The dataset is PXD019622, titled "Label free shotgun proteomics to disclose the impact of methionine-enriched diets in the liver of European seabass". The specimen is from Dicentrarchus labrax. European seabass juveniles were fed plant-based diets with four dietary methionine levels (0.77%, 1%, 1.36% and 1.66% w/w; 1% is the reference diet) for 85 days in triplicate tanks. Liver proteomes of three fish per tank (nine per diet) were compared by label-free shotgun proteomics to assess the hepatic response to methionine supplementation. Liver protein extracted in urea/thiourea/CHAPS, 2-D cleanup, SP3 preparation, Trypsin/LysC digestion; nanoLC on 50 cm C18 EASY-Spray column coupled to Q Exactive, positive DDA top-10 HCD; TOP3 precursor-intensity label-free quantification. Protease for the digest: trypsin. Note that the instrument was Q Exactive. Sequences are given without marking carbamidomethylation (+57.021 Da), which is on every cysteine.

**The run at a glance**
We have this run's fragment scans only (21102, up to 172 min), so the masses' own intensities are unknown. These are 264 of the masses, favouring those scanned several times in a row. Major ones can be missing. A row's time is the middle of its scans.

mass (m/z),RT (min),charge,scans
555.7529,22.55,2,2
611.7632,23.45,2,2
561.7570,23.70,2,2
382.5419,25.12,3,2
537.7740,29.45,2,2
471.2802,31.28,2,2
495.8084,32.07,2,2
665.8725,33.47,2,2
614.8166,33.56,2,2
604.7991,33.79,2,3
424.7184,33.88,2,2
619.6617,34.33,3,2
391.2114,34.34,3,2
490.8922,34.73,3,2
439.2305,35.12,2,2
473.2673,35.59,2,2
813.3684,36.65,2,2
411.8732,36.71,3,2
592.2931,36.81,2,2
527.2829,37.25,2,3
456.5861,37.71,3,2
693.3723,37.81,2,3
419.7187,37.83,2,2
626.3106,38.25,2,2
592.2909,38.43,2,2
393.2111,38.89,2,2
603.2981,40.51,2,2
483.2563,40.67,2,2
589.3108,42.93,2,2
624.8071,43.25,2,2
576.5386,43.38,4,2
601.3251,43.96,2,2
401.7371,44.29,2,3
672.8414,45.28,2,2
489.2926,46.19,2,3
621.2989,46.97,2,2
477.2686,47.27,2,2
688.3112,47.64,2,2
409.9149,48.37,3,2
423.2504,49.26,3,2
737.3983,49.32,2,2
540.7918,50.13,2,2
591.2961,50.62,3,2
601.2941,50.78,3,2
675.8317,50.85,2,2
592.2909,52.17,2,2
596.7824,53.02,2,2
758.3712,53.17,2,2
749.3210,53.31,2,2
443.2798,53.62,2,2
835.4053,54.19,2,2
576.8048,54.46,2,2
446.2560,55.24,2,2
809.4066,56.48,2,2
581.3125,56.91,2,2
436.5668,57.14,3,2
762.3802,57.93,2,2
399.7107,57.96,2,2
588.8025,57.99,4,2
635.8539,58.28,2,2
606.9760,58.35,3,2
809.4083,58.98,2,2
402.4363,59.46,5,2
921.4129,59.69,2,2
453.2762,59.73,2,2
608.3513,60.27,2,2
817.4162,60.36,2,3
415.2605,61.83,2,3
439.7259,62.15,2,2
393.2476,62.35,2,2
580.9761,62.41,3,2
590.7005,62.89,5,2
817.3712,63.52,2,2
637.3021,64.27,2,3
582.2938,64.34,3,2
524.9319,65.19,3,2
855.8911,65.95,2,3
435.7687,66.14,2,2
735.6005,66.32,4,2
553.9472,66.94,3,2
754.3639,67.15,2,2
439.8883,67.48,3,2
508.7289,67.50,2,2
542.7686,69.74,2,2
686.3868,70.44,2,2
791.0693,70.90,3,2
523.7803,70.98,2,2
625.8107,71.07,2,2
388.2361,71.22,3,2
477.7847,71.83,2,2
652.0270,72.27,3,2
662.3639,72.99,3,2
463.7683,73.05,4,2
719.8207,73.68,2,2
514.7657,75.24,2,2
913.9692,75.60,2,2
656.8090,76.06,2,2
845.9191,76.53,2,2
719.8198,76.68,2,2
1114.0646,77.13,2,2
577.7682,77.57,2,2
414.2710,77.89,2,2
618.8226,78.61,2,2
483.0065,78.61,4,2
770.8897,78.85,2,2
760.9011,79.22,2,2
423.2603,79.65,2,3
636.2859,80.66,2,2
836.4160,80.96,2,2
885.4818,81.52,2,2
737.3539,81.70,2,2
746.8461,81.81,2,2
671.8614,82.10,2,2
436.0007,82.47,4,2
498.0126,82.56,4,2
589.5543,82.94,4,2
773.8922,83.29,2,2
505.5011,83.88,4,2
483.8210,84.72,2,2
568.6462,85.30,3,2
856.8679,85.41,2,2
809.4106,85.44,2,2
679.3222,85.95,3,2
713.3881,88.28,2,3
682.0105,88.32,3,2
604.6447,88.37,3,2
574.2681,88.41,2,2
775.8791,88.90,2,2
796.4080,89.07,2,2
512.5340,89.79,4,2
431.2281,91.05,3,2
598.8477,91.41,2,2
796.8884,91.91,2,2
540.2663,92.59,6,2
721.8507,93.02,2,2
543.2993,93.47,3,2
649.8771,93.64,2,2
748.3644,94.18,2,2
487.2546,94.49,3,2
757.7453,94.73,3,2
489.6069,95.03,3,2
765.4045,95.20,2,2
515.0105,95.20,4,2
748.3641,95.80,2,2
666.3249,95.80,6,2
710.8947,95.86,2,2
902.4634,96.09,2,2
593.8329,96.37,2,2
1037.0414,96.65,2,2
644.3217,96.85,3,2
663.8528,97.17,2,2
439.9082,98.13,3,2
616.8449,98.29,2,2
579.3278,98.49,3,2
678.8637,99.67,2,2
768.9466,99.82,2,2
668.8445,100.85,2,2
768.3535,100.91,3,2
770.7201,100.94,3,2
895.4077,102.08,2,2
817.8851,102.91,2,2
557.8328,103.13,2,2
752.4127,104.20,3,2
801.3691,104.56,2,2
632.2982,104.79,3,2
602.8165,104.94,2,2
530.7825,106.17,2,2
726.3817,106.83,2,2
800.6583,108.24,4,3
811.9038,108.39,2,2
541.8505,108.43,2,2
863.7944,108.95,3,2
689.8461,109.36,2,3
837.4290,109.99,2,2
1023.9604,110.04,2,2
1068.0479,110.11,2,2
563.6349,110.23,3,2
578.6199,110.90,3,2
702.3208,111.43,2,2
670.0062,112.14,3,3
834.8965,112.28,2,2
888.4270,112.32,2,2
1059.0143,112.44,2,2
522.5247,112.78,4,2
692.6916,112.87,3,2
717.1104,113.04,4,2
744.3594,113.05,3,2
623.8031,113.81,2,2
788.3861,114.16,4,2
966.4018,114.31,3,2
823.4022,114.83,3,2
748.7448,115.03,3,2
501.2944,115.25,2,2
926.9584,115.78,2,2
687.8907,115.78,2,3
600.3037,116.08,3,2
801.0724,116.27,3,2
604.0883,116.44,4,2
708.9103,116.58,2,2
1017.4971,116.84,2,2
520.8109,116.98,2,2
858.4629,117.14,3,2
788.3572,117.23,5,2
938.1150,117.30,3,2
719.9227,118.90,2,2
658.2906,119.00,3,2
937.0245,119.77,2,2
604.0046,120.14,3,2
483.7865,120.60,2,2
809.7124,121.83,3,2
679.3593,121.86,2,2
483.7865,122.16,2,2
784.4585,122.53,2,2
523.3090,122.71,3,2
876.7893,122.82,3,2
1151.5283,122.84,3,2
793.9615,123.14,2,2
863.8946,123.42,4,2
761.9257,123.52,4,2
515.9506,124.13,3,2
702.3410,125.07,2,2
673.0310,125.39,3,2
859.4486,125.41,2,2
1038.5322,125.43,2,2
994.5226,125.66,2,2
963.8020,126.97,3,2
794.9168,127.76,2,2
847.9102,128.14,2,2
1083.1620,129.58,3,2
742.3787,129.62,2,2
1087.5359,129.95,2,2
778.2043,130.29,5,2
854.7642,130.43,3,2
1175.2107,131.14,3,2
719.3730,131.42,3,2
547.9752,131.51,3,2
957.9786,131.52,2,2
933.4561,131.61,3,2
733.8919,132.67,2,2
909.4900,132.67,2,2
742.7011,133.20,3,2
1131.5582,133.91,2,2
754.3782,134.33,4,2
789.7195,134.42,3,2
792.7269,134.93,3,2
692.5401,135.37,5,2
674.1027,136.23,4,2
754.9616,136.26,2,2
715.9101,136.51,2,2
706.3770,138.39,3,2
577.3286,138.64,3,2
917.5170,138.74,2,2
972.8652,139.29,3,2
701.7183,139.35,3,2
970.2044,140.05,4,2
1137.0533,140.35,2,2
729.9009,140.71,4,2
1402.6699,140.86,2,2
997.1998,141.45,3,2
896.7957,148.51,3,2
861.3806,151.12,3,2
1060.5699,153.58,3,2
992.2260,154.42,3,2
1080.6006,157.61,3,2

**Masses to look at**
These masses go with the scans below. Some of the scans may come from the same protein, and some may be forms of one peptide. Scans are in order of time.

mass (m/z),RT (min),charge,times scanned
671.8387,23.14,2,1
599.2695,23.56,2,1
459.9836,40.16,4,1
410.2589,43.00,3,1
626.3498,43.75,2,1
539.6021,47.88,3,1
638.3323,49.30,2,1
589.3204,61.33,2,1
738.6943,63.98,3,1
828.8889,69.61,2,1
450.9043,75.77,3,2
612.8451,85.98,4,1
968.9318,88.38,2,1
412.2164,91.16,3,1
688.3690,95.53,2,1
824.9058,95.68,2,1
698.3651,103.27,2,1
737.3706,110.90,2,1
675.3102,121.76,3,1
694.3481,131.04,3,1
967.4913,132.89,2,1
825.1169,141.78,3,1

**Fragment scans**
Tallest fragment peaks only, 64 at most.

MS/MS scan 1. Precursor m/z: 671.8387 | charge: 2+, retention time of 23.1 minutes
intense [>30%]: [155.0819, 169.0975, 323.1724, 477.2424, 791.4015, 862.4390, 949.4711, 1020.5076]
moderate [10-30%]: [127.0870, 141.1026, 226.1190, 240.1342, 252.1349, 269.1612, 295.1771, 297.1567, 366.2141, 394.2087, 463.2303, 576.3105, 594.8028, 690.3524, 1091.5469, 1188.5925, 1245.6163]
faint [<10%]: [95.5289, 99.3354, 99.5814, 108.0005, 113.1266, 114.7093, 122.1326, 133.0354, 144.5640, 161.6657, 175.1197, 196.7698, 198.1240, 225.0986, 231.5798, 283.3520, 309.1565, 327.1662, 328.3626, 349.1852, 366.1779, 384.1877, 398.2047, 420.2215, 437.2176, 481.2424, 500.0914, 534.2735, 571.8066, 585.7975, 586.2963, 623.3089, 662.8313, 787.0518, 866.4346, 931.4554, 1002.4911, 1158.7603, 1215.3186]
Shortlist:
* PGPAASATNVGASSR (99%)
Fragment ions: [(127.09, "a2"), (141.10, "internal PA-CO"), (155.08, "b2"), (169.10, "internal PA"), (175.12, "y1"), (226.12, "internal GPA"), (240.13, "internal PAA"), (252.13, "b3"), (295.18, "a4"), (297.16, "internal GPAA"), (323.17, "b4"), (327.17, "internal PAAS"), (349.19, "y3"), (366.21, "a5"), (394.21, "b5"), (398.20, "internal PAASA"), (420.22, "y4"), (463.23, "b6-H2O"), (477.24, "y5"), (481.24, "b6"), (534.27, "b7-H2O"), (576.31, "y6"), (585.80, "y13-H2O^2"), (586.30, "y13-H2O^2 iso1"), (594.80, "y13^2"), (623.31, "y14^2"), (662.83, "precursor-H2O^2"), (690.35, "y7"), (791.40, "y8"), (862.44, "y9"), (866.43, "b10"), (931.46, "y10-H2O"), (949.47, "y10"), (1002.49, "y11-H2O"), (1020.51, "y11"), (1091.55, "y12"), (1188.59, "y13"), (1245.62, "y14")]

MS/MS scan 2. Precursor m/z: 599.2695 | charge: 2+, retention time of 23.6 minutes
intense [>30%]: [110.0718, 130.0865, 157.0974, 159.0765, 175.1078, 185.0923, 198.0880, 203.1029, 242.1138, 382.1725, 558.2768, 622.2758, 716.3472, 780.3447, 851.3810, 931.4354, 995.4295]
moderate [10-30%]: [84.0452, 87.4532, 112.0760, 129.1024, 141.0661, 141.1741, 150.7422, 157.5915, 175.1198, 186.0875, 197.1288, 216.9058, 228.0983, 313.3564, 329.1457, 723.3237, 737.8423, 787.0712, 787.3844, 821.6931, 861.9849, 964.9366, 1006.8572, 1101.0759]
Shortlist:
* TTGSAGTGGM[+15.9949]WR (99%)
Fragment ions: [(141.07, "internal TG-H2O"), (159.08, "internal TG"), (175.11, "a2"), (175.12, "y1"), (185.09, "b2-H2O"), (203.10, "b2"), (242.11, "b3-H2O"), (329.15, "b4-H2O"), (558.28, "y5-CH4SO"), (622.28, "y5"), (716.35, "y7-CH4SO"), (723.32, "y6"), (780.34, "y7"), (787.38, "y8-CH4SO"), (851.38, "y8"), (931.44, "y10-CH4SO"), (995.43, "y10")]

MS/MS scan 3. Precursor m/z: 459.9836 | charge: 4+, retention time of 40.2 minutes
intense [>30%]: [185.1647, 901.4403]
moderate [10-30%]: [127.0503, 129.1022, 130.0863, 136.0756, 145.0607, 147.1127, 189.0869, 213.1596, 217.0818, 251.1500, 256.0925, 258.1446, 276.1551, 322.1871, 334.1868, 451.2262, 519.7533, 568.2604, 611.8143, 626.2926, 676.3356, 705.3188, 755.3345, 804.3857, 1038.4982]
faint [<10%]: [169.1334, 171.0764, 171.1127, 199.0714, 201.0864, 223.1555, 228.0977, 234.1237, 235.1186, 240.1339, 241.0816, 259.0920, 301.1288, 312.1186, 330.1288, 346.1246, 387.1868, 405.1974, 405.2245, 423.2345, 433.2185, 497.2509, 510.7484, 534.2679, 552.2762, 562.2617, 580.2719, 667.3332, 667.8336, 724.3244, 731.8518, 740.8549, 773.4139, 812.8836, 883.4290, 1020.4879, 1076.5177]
Shortlist:
* VLGSEEALHPVHYEEK (99%)
Fragment ions: [(127.05, "internal GS-H2O"), (129.10, "y1-H2O"), (130.09, "y1-NH3"), (136.08, "Y immonium"), (145.06, "internal GS"), (147.11, "y1"), (171.11, "internal LG"), (185.16, "a2"), (189.09, "internal SE-CO"), (199.07, "internal SE-H2O"), (201.09, "internal EA"), (213.16, "b2"), (217.08, "internal SE"), (223.16, "internal LH-CO"), (235.12, "internal HP"), (241.08, "internal EE-H2O"), (251.15, "internal LH"), (258.14, "y2-H2O"), (259.09, "internal EE"), (276.16, "y2"), (301.13, "internal HY"), (312.12, "internal EEA-H2O"), (322.19, "internal ALH"), (330.13, "internal EEA"), (334.19, "internal HPV"), (346.12, "internal SEE"), (387.19, "y3-H2O"), (405.20, "y3"), (451.23, "y7^2"), (497.25, "internal PVHY"), (510.75, "y8-H2O^2"), (519.75, "y8^2"), (568.26, "y4"), (611.81, "y10^2"), (626.29, "internal PVHYE"), (667.33, "y11-H2O^2"), (667.83, "y11-H2O^2 iso1"), (676.34, "y11^2"), (705.32, "y5"), (731.85, "y12-H2O^2"), (740.85, "y12^2"), (755.33, "internal PVHYEE"), (804.39, "y6"), (812.88, "y14^2"), (883.43, "y7-H2O"), (901.44, "y7"), (1020.49, "y8-H2O"), (1038.50, "y8")]

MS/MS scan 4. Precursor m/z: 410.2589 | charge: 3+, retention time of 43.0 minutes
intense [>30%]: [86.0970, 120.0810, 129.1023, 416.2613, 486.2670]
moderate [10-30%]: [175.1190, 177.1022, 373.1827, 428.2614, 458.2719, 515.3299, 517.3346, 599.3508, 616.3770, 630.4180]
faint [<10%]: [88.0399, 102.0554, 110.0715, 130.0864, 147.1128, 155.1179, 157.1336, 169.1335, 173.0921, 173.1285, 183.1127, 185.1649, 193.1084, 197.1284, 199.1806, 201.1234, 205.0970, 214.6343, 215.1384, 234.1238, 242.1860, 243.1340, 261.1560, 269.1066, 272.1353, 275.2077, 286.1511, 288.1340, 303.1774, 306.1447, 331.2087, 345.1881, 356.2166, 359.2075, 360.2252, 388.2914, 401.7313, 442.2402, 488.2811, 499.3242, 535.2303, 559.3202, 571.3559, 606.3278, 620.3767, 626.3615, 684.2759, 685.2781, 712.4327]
Shortlist:
* KELKIGSVLGGK (40%)
* something unlisted (60%)
Fragment ions: [(86.10, "L/I immonium"), (102.06, "E immonium"), (129.10, "y1-H2O"), (130.09, "y1-NH3"), (147.11, "y1"), (261.16, "y3"), (428.26, "b8^2"), (499.32, "b4"), (599.35, "y7-H2O"), (712.43, "y8-H2O")]

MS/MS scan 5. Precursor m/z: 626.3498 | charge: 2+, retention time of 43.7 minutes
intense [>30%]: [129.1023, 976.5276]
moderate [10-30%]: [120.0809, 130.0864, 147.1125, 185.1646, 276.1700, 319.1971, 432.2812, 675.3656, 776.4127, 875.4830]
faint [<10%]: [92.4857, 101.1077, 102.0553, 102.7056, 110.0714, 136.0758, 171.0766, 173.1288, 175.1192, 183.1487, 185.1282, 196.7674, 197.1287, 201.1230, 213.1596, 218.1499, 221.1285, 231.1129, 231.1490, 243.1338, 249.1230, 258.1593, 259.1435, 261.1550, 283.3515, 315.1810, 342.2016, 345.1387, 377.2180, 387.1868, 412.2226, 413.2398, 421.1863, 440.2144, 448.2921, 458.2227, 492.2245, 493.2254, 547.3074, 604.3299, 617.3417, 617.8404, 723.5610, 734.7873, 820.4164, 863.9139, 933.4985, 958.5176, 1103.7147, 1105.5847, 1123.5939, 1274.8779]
Shortlist:
* KFTVTAGDLTAK (99%)
Fragment ions: [(101.11, "a1"), (120.08, "F immonium"), (129.10, "y1-H2O"), (130.09, "y1-NH3"), (147.11, "y1"), (201.12, "y2-NH3"), (218.15, "y2"), (221.13, "internal FT-CO"), (231.11, "internal FT-H2O"), (249.12, "internal FT"), (258.16, "b2-H2O"), (259.14, "b2-NH3"), (276.17, "b2"), (319.20, "y3"), (345.14, "internal TAGD"), (377.22, "b3"), (387.19, "internal GDLT"), (432.28, "y4"), (547.31, "y5"), (604.33, "y6"), (617.34, "precursor-H2O^2"), (617.84, "precursor-NH3^2"), (675.37, "y7"), (776.41, "y8"), (820.42, "b8"), (875.48, "y9"), (933.50, "b9"), (958.52, "y10-H2O"), (976.53, "y10"), (1105.58, "b11"), (1123.59, "y11")]
Probable co-eluting peptide: VLEACAIACNK [z=2] - b2 213.16, y2 261.16, b3 342.20, b4 413.24, y3 421.19, y4 492.22

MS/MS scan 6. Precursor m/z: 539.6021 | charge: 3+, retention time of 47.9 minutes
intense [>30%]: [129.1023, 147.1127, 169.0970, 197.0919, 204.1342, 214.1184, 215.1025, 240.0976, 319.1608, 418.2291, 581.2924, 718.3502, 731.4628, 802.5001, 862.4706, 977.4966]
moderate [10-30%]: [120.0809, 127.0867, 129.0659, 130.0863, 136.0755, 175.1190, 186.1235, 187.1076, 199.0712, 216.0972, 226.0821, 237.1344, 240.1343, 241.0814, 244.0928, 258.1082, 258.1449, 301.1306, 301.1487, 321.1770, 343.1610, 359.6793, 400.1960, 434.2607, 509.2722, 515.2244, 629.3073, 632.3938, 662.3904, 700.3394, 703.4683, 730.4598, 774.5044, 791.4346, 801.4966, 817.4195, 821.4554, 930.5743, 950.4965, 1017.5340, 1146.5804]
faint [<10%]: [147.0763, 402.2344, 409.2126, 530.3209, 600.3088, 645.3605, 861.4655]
Shortlist:
* VNEQESLVHYVN[+0.9840]GK (99%)
Fragment ions: [(129.10, "y1-H2O"), (130.09, "y1-NH3"), (136.08, "Y immonium"), (147.11, "y1"), (186.12, "a2"), (187.11, "y2-NH3"), (197.09, "b2-NH3"), (204.13, "y2"), (214.12, "b2"), (215.10, "internal VN[+0.9840]"), (216.10, "internal NE-CO"), (226.08, "internal NE-H2O"), (237.13, "internal VH"), (240.10, "internal EQ-H2O"), (244.09, "internal NE"), (258.11, "internal EQ"), (301.13, "internal HY"), (301.15, "y3-H2O"), (319.16, "y3"), (343.16, "b3"), (359.68, "y6^2"), (400.20, "internal VHY"), (409.21, "y7^2"), (418.23, "y4"), (509.27, "y9^2"), (515.22, "internal HYVN[+0.9840]"), (581.29, "y5"), (629.31, "y11-NH3^2"), (718.35, "y6"), (817.42, "y7"), (1017.53, "y9"), (1146.58, "y10")]

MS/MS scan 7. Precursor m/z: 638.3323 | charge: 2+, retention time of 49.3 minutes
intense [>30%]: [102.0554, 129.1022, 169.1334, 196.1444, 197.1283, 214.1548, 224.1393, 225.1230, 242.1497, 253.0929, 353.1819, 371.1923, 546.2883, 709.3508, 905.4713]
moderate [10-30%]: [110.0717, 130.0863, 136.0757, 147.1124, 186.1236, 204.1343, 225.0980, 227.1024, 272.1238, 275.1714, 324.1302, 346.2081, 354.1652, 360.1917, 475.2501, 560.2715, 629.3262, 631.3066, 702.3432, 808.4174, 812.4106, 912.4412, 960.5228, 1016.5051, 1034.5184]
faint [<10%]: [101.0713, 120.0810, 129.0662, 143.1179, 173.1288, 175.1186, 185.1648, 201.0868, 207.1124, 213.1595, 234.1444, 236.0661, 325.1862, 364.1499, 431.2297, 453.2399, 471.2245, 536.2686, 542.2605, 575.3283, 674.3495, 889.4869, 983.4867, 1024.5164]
Shortlist:
* QLEPVYAEAAGK (99%)
Fragment ions: [(101.07, "a1"), (102.06, "E immonium"), (129.07, "internal AG"), (129.10, "y1-H2O"), (130.09, "y1-NH3"), (136.08, "Y immonium"), (147.11, "y1"), (169.13, "internal PV-CO"), (186.12, "y2-H2O"), (197.13, "internal PV"), (201.09, "internal AE"), (204.13, "y2"), (214.15, "a2"), (224.14, "b2-H2O"), (225.12, "b2-NH3"), (227.10, "internal EP"), (242.15, "b2"), (272.12, "internal AEA"), (275.17, "y3"), (346.21, "y4"), (353.18, "b3-H2O"), (354.17, "b3-NH3"), (360.19, "internal PVY"), (364.15, "internal YAE"), (371.19, "b3"), (431.23, "internal PVYA"), (453.24, "y9^2"), (475.25, "y5"), (546.29, "y6"), (560.27, "internal PVYAE"), (629.33, "precursor-H2O^2"), (631.31, "internal PVYAEA"), (709.35, "y7"), (808.42, "y8"), (905.47, "y9"), (912.44, "b8-H2O"), (983.49, "b9-H2O"), (1016.51, "y10-H2O"), (1034.52, "y10")]

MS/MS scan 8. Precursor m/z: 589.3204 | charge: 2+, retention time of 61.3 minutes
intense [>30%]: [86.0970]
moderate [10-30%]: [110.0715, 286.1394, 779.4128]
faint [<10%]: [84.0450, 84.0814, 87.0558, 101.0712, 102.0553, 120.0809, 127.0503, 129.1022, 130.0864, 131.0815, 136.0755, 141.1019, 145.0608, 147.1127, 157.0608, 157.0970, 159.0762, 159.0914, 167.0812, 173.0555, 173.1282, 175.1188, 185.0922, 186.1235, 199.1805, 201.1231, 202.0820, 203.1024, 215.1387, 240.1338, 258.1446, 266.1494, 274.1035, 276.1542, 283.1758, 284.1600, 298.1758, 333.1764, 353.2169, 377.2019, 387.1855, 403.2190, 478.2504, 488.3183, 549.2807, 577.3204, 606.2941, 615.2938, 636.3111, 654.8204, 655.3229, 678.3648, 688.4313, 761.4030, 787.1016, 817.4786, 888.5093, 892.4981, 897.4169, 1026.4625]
Shortlist:
* GDIITTVTTEK (99%)
Fragment ions: [(84.05, "E-H2O immonium"), (84.08, "K-NH3 immonium"), (86.10, "L/I immonium"), (102.06, "E immonium"), (129.10, "y1-H2O"), (130.09, "y1-NH3"), (145.06, "a2"), (147.11, "y1"), (173.06, "b2"), (173.13, "internal TV-CO"), (185.09, "internal TT-H2O"), (201.12, "internal TV"), (203.10, "internal TT"), (215.14, "internal IT"), (258.14, "a3"), (276.15, "y2"), (286.14, "b3"), (377.20, "y3"), (403.22, "internal TTVT"), (478.25, "y4"), (577.32, "y5"), (678.36, "y6"), (761.40, "y7-H2O"), (779.41, "y7"), (892.50, "y8")]

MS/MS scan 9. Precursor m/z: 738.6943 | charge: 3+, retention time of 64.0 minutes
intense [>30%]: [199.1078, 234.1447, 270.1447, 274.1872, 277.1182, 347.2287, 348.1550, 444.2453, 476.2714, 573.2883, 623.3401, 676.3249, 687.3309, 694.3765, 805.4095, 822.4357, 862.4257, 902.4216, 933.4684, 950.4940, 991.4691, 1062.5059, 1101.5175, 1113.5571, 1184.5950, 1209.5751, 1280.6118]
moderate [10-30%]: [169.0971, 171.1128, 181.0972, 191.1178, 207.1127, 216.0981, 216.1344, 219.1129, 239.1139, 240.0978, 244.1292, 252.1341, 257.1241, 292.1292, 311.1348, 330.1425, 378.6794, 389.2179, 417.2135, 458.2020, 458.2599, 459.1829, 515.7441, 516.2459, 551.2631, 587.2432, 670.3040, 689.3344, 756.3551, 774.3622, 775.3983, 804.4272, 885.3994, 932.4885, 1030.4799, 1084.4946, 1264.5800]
Shortlist: unknown

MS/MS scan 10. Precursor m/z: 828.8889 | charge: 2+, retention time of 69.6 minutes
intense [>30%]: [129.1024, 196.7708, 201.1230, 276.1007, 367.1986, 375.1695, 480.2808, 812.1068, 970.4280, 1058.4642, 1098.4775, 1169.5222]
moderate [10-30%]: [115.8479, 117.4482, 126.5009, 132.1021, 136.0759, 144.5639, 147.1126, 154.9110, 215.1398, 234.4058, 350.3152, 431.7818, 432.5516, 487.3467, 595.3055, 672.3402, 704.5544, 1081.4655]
Shortlist:
* VGMSLAQSCQDIGYK (99%)
Fragment ions: [(129.10, "a2"), (136.08, "Y immonium"), (147.11, "y1"), (201.12, "internal SL"), (276.10, "internal GMS"), (367.20, "y3"), (375.17, "b4"), (480.28, "y4"), (595.31, "y5"), (970.43, "y8"), (1081.47, "y9-NH3"), (1098.48, "y9"), (1169.52, "y10")]

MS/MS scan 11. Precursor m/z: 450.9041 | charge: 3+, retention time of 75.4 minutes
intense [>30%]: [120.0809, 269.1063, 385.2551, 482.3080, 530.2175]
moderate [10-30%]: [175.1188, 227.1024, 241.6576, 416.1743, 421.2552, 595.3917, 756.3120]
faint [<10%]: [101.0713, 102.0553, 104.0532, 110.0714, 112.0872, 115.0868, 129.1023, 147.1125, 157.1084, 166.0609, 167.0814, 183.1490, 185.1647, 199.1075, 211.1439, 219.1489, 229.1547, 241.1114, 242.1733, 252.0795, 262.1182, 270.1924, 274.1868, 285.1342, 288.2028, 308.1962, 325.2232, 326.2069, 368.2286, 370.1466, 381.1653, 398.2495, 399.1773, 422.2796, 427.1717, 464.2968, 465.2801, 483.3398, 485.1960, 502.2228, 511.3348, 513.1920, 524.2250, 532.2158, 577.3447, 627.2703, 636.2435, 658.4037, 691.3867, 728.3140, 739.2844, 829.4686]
Shortlist:
* MHFNPELPPLR (99%)
Fragment ions: [(102.06, "E immonium"), (104.05, "M immonium"), (110.07, "H immonium"), (112.09, "R-NH3 immonium"), (120.08, "F immonium"), (157.11, "y1-H2O"), (175.12, "y1"), (183.15, "internal LP-CO"), (199.11, "internal PE-CO"), (211.14, "internal LP"), (227.10, "internal PE"), (241.11, "a2"), (241.66, "y4^2"), (262.12, "internal FN"), (269.11, "b2"), (270.19, "y2-H2O"), (285.13, "internal HF"), (288.20, "y2"), (308.20, "internal LPP"), (368.23, "y3-NH3"), (370.15, "b6-NH3^2"), (385.26, "y3"), (399.18, "internal HFN"), (416.17, "b3"), (464.30, "y4-H2O"), (465.28, "y4-NH3"), (482.31, "y4"), (502.22, "a4"), (513.19, "b4-NH3"), (530.22, "b4"), (595.39, "y5"), (627.27, "b5"), (728.31, "a6"), (739.28, "b6-NH3"), (756.31, "b6")]

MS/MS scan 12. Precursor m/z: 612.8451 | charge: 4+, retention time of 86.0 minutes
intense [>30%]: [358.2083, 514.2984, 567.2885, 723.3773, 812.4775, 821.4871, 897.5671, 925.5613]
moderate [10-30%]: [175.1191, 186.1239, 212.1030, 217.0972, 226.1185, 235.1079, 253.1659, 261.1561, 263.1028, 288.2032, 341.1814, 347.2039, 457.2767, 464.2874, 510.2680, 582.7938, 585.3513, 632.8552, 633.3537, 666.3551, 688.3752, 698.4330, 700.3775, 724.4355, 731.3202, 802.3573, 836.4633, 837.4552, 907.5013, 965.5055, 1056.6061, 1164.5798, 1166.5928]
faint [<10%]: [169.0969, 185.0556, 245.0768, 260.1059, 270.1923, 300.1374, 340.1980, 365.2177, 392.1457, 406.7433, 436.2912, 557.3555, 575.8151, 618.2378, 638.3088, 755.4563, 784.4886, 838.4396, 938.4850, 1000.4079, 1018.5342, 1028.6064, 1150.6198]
Shortlist:
* LRPAFLGGIMQGSGNKPPGLVPNK (99%)
Fragment ions: [(175.12, "b3-H2O^2"), (253.17, "b2-NH3"), (261.16, "y2"), (270.19, "b2"), (340.20, "y3-H2O"), (341.18, "y3-NH3"), (358.21, "y3"), (365.22, "internal PPGL"), (406.74, "b8^2"), (457.28, "y4"), (464.29, "internal PPGLV"), (557.36, "a5"), (585.35, "b5"), (632.86, "y13^2"), (633.35, "y13^2 iso1"), (688.38, "y14-NH3^2"), (698.43, "b6"), (724.44, "y7"), (755.46, "b7"), (812.48, "b8"), (821.49, "y8"), (897.57, "a9"), (925.56, "b9"), (1028.61, "a10"), (1056.61, "b10")]

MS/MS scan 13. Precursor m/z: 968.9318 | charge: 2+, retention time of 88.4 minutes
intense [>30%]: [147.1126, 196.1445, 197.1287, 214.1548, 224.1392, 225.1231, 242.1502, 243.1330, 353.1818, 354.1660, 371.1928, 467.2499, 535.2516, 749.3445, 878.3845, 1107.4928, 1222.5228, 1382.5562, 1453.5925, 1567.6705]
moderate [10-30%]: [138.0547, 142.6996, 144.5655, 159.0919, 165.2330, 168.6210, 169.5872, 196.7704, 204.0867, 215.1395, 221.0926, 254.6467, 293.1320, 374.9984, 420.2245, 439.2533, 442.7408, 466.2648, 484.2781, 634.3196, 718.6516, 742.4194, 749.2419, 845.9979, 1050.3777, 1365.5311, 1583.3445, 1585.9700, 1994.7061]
Shortlist:
* QIELACDTQEDVDSWK (99%)
Fragment ions: [(147.11, "y1"), (159.09, "W immonium"), (214.15, "a2"), (215.14, "internal IE-CO"), (224.14, "b2-H2O"), (225.12, "b2-NH3"), (242.15, "b2"), (243.13, "internal IE"), (353.18, "b3-H2O"), (354.17, "b3-NH3"), (371.19, "b3"), (420.22, "y3"), (466.26, "b4-H2O"), (467.25, "b4-NH3"), (484.28, "b4"), (535.25, "y4"), (634.32, "y5"), (749.34, "y6"), (878.38, "y7"), (1107.49, "y9"), (1222.52, "y10"), (1365.53, "y11-NH3"), (1382.56, "y11"), (1453.59, "y12")]

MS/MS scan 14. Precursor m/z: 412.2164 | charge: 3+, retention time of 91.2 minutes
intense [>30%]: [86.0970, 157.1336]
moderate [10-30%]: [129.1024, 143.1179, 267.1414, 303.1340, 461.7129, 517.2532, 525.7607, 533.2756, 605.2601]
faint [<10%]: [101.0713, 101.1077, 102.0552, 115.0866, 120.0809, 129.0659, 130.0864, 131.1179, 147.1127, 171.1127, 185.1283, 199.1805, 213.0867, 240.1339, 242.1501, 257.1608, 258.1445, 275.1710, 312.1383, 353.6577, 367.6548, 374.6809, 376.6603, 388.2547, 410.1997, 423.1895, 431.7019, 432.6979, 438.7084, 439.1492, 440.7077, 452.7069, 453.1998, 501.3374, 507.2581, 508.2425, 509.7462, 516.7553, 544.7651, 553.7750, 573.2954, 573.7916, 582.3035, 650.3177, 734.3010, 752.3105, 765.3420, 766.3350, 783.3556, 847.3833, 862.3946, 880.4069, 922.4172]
Shortlist: no reliable match

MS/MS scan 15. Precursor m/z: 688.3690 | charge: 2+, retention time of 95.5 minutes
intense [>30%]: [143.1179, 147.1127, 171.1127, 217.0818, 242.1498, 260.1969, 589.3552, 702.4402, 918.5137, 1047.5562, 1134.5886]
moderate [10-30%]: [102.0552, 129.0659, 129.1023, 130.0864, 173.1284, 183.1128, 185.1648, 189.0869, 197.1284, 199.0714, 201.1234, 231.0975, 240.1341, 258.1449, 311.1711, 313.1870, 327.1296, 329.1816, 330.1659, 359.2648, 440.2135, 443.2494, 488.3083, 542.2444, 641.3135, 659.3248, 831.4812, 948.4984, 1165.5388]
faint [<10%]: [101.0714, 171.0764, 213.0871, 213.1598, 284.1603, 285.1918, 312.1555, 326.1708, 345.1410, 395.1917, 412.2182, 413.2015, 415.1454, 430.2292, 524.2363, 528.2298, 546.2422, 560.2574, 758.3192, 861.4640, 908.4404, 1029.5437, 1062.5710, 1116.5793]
Shortlist:
* AGLSESEITEVLK (99%)
Fragment ions: [(101.07, "a2"), (102.06, "E immonium"), (129.07, "b2"), (129.10, "y1-H2O"), (130.09, "y1-NH3"), (143.12, "internal GL-CO"), (147.11, "y1"), (171.11, "internal GL"), (173.13, "internal LS-CO"), (183.11, "internal LS-H2O"), (185.16, "internal VL-CO"), (189.09, "internal SE-CO"), (199.07, "internal SE-H2O"), (201.12, "internal LS"), (213.09, "internal TE-H2O"), (213.16, "internal VL"), (217.08, "internal SE"), (231.10, "internal TE"), (240.13, "internal GLS-H2O"), (242.15, "b3"), (258.14, "internal GLS"), (260.20, "y2"), (311.17, "b4-H2O"), (312.16, "internal LSE-H2O"), (329.18, "b4"), (330.17, "internal LSE"), (359.26, "y3"), (440.21, "b5-H2O"), (443.25, "internal ITEV"), (488.31, "y4"), (589.36, "y5"), (702.44, "y6"), (831.48, "y7"), (918.51, "y8"), (1029.54, "y9-H2O"), (1047.56, "y9"), (1116.58, "y10-H2O"), (1134.59, "y10")]

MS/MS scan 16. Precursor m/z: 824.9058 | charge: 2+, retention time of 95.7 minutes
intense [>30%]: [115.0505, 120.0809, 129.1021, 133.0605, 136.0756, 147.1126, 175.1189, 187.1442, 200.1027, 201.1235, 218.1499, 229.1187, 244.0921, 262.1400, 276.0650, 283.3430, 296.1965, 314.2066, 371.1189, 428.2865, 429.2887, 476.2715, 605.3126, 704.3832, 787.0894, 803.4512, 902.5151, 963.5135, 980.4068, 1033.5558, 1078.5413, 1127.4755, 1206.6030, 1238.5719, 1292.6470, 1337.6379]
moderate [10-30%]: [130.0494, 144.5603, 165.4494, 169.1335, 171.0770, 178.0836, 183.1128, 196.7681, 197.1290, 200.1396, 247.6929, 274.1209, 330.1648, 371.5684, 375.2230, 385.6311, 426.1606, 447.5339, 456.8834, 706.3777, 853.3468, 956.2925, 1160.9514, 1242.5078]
Shortlist:
* IDQSGDMVVVETLDK (99%)
Fragment ions: [(129.10, "y1-H2O"), (147.11, "y1"), (201.12, "a2"), (229.12, "b2"), (262.14, "y2"), (330.16, "internal VET"), (375.22, "y3"), (476.27, "y4"), (605.31, "y5"), (704.38, "y6"), (803.45, "y7"), (902.52, "y8"), (1033.56, "y9"), (1292.65, "y12")]

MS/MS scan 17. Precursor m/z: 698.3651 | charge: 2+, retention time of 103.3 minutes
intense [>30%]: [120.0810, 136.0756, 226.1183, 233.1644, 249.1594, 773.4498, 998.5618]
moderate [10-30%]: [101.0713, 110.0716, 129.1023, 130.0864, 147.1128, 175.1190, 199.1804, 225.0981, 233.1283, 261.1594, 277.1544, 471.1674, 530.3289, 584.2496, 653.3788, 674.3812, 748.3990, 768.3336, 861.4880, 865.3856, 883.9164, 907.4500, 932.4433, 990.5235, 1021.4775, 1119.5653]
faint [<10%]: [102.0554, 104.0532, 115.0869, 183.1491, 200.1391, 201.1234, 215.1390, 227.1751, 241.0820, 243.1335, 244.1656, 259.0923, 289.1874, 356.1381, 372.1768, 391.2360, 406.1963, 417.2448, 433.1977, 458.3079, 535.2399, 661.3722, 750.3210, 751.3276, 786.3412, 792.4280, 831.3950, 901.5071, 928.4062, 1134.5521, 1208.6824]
Shortlist:
* YLEELSMLQAAK (99%)
Fragment ions: [(101.07, "Q immonium"), (102.06, "E immonium"), (104.05, "M immonium"), (129.10, "y1-H2O"), (130.09, "y1-NH3"), (136.08, "Y immonium"), (147.11, "y1"), (200.14, "y2-H2O"), (201.12, "y2-NH3"), (249.16, "a2"), (277.15, "b2"), (289.19, "y3"), (372.18, "internal LEE"), (406.20, "b3"), (417.24, "y4"), (530.33, "y5"), (535.24, "b4"), (661.37, "y6"), (748.40, "y7"), (861.49, "y8"), (990.52, "y9"), (1119.57, "y10")]

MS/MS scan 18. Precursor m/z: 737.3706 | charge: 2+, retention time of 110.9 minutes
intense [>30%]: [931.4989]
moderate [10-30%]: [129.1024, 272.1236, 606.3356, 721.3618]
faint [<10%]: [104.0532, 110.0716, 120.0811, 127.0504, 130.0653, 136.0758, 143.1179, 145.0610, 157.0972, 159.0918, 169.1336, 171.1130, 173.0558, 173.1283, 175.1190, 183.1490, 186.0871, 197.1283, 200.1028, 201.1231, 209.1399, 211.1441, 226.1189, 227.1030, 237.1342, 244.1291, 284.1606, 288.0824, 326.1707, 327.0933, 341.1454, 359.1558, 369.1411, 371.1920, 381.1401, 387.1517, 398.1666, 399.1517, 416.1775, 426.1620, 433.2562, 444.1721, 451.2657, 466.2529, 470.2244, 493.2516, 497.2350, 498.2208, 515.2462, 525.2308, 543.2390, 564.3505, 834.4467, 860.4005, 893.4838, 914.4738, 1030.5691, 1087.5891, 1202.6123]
Shortlist: no reliable match

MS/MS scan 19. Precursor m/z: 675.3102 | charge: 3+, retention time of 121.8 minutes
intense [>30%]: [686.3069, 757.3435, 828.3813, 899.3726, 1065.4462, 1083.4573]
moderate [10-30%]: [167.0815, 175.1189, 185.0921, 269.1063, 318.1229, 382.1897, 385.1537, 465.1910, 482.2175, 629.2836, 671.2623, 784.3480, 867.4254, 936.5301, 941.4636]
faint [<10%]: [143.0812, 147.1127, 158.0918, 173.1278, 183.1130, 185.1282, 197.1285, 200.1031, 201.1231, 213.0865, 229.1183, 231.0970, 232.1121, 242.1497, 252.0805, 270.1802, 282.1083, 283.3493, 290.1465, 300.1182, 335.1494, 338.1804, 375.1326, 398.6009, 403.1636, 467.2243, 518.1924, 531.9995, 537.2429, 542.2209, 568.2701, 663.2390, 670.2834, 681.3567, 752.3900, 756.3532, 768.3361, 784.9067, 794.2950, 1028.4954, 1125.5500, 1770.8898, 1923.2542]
Shortlist:
* MHICELDPSIAAGFFCR (99%)
Fragment ions: [(143.08, "internal AA"), (158.09, "y1-NH3"), (167.08, "internal PS-H2O"), (173.13, "internal SI-CO"), (175.12, "y1"), (183.11, "internal SI-H2O"), (185.09, "internal PS"), (185.13, "internal IA"), (200.10, "internal AAG"), (201.12, "internal SI"), (213.09, "internal DP"), (229.12, "internal LD"), (269.11, "b2"), (282.11, "internal DPS-H2O"), (300.12, "internal DPS"), (318.12, "y2-NH3"), (335.15, "y2"), (382.19, "b3"), (385.15, "internal ICE-H2O"), (403.16, "internal ICE"), (465.19, "y3-NH3"), (482.22, "y3"), (518.19, "internal CELD"), (542.22, "b4"), (629.28, "y4"), (671.26, "b5"), (686.31, "y5"), (756.35, "a6"), (757.34, "y6"), (784.35, "b6"), (828.38, "y7"), (899.37, "b7"), (941.46, "y8"), (1028.50, "y9"), (1065.45, "b9-H2O"), (1083.46, "b9"), (1125.55, "y10")]

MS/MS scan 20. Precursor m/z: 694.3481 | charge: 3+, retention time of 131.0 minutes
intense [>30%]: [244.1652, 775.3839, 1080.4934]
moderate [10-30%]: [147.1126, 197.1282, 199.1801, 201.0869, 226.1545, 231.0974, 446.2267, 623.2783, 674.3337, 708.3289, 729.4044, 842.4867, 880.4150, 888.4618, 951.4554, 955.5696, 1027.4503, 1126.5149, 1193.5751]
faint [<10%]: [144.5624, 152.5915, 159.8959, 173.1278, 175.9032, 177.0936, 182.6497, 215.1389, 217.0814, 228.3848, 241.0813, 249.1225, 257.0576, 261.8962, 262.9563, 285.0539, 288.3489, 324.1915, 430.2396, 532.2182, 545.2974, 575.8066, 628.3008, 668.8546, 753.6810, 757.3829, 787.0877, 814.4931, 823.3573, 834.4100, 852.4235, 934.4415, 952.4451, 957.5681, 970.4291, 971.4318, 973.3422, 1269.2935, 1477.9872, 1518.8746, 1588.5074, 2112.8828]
Shortlist:
* DEQLHSGLAELLTEVSDPK (99%)
Fragment ions: [(147.11, "y1"), (197.13, "internal LT-H2O"), (201.09, "internal AE"), (215.14, "internal LT"), (217.08, "a2"), (226.15, "y2-H2O"), (231.10, "internal TE"), (244.17, "y2"), (446.23, "y4"), (545.30, "y5"), (623.28, "b5"), (674.33, "y6"), (775.38, "y7"), (852.42, "a8"), (880.42, "b8"), (888.46, "y8"), (951.46, "b9"), (1080.49, "b10"), (1193.58, "b11")]

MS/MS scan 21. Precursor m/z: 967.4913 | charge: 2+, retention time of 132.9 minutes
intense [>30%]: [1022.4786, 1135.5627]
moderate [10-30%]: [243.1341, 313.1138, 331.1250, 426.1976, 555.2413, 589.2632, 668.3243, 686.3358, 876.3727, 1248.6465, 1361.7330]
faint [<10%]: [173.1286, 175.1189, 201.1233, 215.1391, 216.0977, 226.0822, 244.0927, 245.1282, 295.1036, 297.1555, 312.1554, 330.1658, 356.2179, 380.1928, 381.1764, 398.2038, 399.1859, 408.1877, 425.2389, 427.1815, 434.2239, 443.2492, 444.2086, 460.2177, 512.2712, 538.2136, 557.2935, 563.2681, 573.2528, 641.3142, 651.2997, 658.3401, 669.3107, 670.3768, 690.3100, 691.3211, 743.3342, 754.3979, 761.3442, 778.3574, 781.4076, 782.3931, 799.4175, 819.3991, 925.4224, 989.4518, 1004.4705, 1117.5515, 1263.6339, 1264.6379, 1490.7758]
Shortlist:
* ENSLELIIPFSQETADK (99%)
Fragment ions: [(173.13, "internal SL-CO"), (201.12, "internal SL"), (215.14, "internal LE-CO"), (216.10, "a2"), (226.08, "b2-H2O"), (243.13, "internal LE"), (244.09, "b2"), (245.13, "internal PF"), (312.16, "internal SLE-H2O"), (313.11, "b3-H2O"), (330.17, "internal SLE"), (331.13, "b3"), (356.22, "internal LEL"), (426.20, "b4-H2O"), (427.18, "b4-NH3"), (434.22, "y4"), (443.25, "internal SLEL"), (444.21, "b4"), (460.22, "internal PFSQ"), (555.24, "b5-H2O"), (563.27, "y5"), (573.25, "b5"), (589.26, "internal PFSQE"), (658.34, "a6"), (668.32, "b6-H2O"), (669.31, "b6-NH3"), (686.34, "b6"), (690.31, "internal PFSQET"), (691.32, "y6"), (778.36, "y7"), (781.41, "b7-H2O"), (782.39, "b7-NH3"), (799.42, "b7"), (925.42, "y8"), (1004.47, "y9-H2O"), (1022.48, "y9"), (1117.55, "y10-H2O"), (1135.56, "y10"), (1248.65, "y11"), (1361.73, "y12"), (1490.78, "y13")]

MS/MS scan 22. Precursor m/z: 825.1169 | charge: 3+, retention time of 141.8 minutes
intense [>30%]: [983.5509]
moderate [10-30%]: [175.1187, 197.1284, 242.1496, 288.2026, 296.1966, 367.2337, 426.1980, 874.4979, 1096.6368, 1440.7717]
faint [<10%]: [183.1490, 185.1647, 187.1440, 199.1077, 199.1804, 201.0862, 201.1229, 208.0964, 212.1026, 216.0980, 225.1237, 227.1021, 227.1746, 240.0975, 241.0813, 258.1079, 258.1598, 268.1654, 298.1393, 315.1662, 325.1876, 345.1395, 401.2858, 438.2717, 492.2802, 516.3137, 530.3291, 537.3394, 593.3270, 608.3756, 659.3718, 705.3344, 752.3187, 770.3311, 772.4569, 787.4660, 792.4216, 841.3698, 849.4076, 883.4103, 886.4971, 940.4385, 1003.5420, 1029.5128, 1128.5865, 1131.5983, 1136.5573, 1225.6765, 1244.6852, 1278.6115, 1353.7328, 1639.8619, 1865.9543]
Shortlist:
* LQPVVAPEAQSQEIPNLEELLR (99%)
Fragment ions: [(175.12, "y1"), (197.13, "internal PV"), (199.11, "internal PE-CO"), (199.18, "internal LL-CO"), (201.09, "internal EA"), (212.10, "internal PN"), (216.10, "internal QS"), (225.12, "b2-NH3"), (227.10, "internal PE"), (227.17, "internal LL"), (240.10, "internal QE-H2O"), (242.15, "b2"), (258.11, "internal QE"), (268.17, "internal VAP"), (288.20, "y2"), (296.20, "internal PVV"), (298.14, "internal APE"), (325.19, "internal QPV"), (345.14, "internal SQE"), (367.23, "internal PVVA"), (401.29, "y3"), (426.20, "internal PEAQ"), (438.27, "b4"), (492.28, "y8^2"), (530.33, "y4"), (537.34, "b5"), (593.33, "internal PVVAPE"), (608.38, "b6"), (659.37, "y5"), (772.46, "y6"), (886.50, "y7"), (983.55, "y8"), (1096.64, "y9"), (1225.68, "y10"), (1353.73, "y11"), (1440.77, "y12"), (1639.86, "y14"), (1865.95, "y16")]

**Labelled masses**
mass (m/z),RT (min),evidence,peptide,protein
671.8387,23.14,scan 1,PGPAASATNVGASSR,sec61b
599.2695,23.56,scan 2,TTGSAGTGGM[+15.9949]WR,sec61b
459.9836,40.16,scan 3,VLGSEEALHPVHYEEK,mao
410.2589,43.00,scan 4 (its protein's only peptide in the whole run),KELKIGSVLGGK (only a guess),"Nck-associated protein 5 C-terminal domain-containing protein (A0A8P4FWX3), if the peptide is right (rests on one peptide)"
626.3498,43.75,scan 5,KFTVTAGDLTAK,pdia2
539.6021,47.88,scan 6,VNEQESLVHYVN[+0.9840]GK,mao
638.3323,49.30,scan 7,QLEPVYAEAAGK,pdia2
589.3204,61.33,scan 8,GDIITTVTTEK,epb41l3b
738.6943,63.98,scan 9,not assigned,-
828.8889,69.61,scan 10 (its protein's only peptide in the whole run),VGMSLAQSCQDIGYK,Coiled-coil domain-containing protein 22 (A0A8C4HKE9) (rests on one peptide)
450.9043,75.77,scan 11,MHFNPELPPLR,mao
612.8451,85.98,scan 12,LRPAFLGGIMQGSGNKPPGLVPNK,Glutathione S-transferase kappa (A0A8C4DIA0)
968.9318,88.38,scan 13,QIELACDTQEDVDSWK,a variant or close relative of dnm2a
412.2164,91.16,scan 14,not assigned,-
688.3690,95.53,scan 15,AGLSESEITEVLK,Glutathione S-transferase kappa (A0A8C4DIA0)
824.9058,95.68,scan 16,IDQSGDMVVVETLDK,mao
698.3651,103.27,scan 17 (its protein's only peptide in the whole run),YLEELSMLQAAK,map7d1a (rests on one peptide)
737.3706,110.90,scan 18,not assigned,-
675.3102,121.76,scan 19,MHICELDPSIAAGFFCR,Cysteine protease (A0A8P4KLA3)
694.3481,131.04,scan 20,DEQLHSGLAELLTEVSDPK,serpinh1a
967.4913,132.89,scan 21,ENSLELIIPFSQETADK,pdia2
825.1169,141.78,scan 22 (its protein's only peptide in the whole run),LQPVVAPEAQSQEIPNLEELLR,ppp1r13l (rests on one peptide)

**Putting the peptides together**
- Scans 1 and 2: 2 peptides of Protein transport protein Sec61 subunit beta (sec61b, A0A8C4E8S7). These scans cover residues 2-16 and 47-58 of its 97 residues.
- Scans 3, 6, 11 and 16: 4 peptides of Amine oxidase (mao, A0A8P4KMH3). These scans cover residues 85-98, 241-255, 275-285 and 374-389 of its 524 residues.
- Scans 5, 7 and 21: 3 peptides of Protein disulfide-isomerase (pdia2, A0A8C4IP19). These scans cover residues 106-117, 283-299 and 376-387 of its 606 residues.
- Scans 12 and 15: 2 peptides of Glutathione S-transferase kappa (LOC127366841, A0A8C4DIA0). These scans cover residues 38-61 and 147-159 of its 228 residues.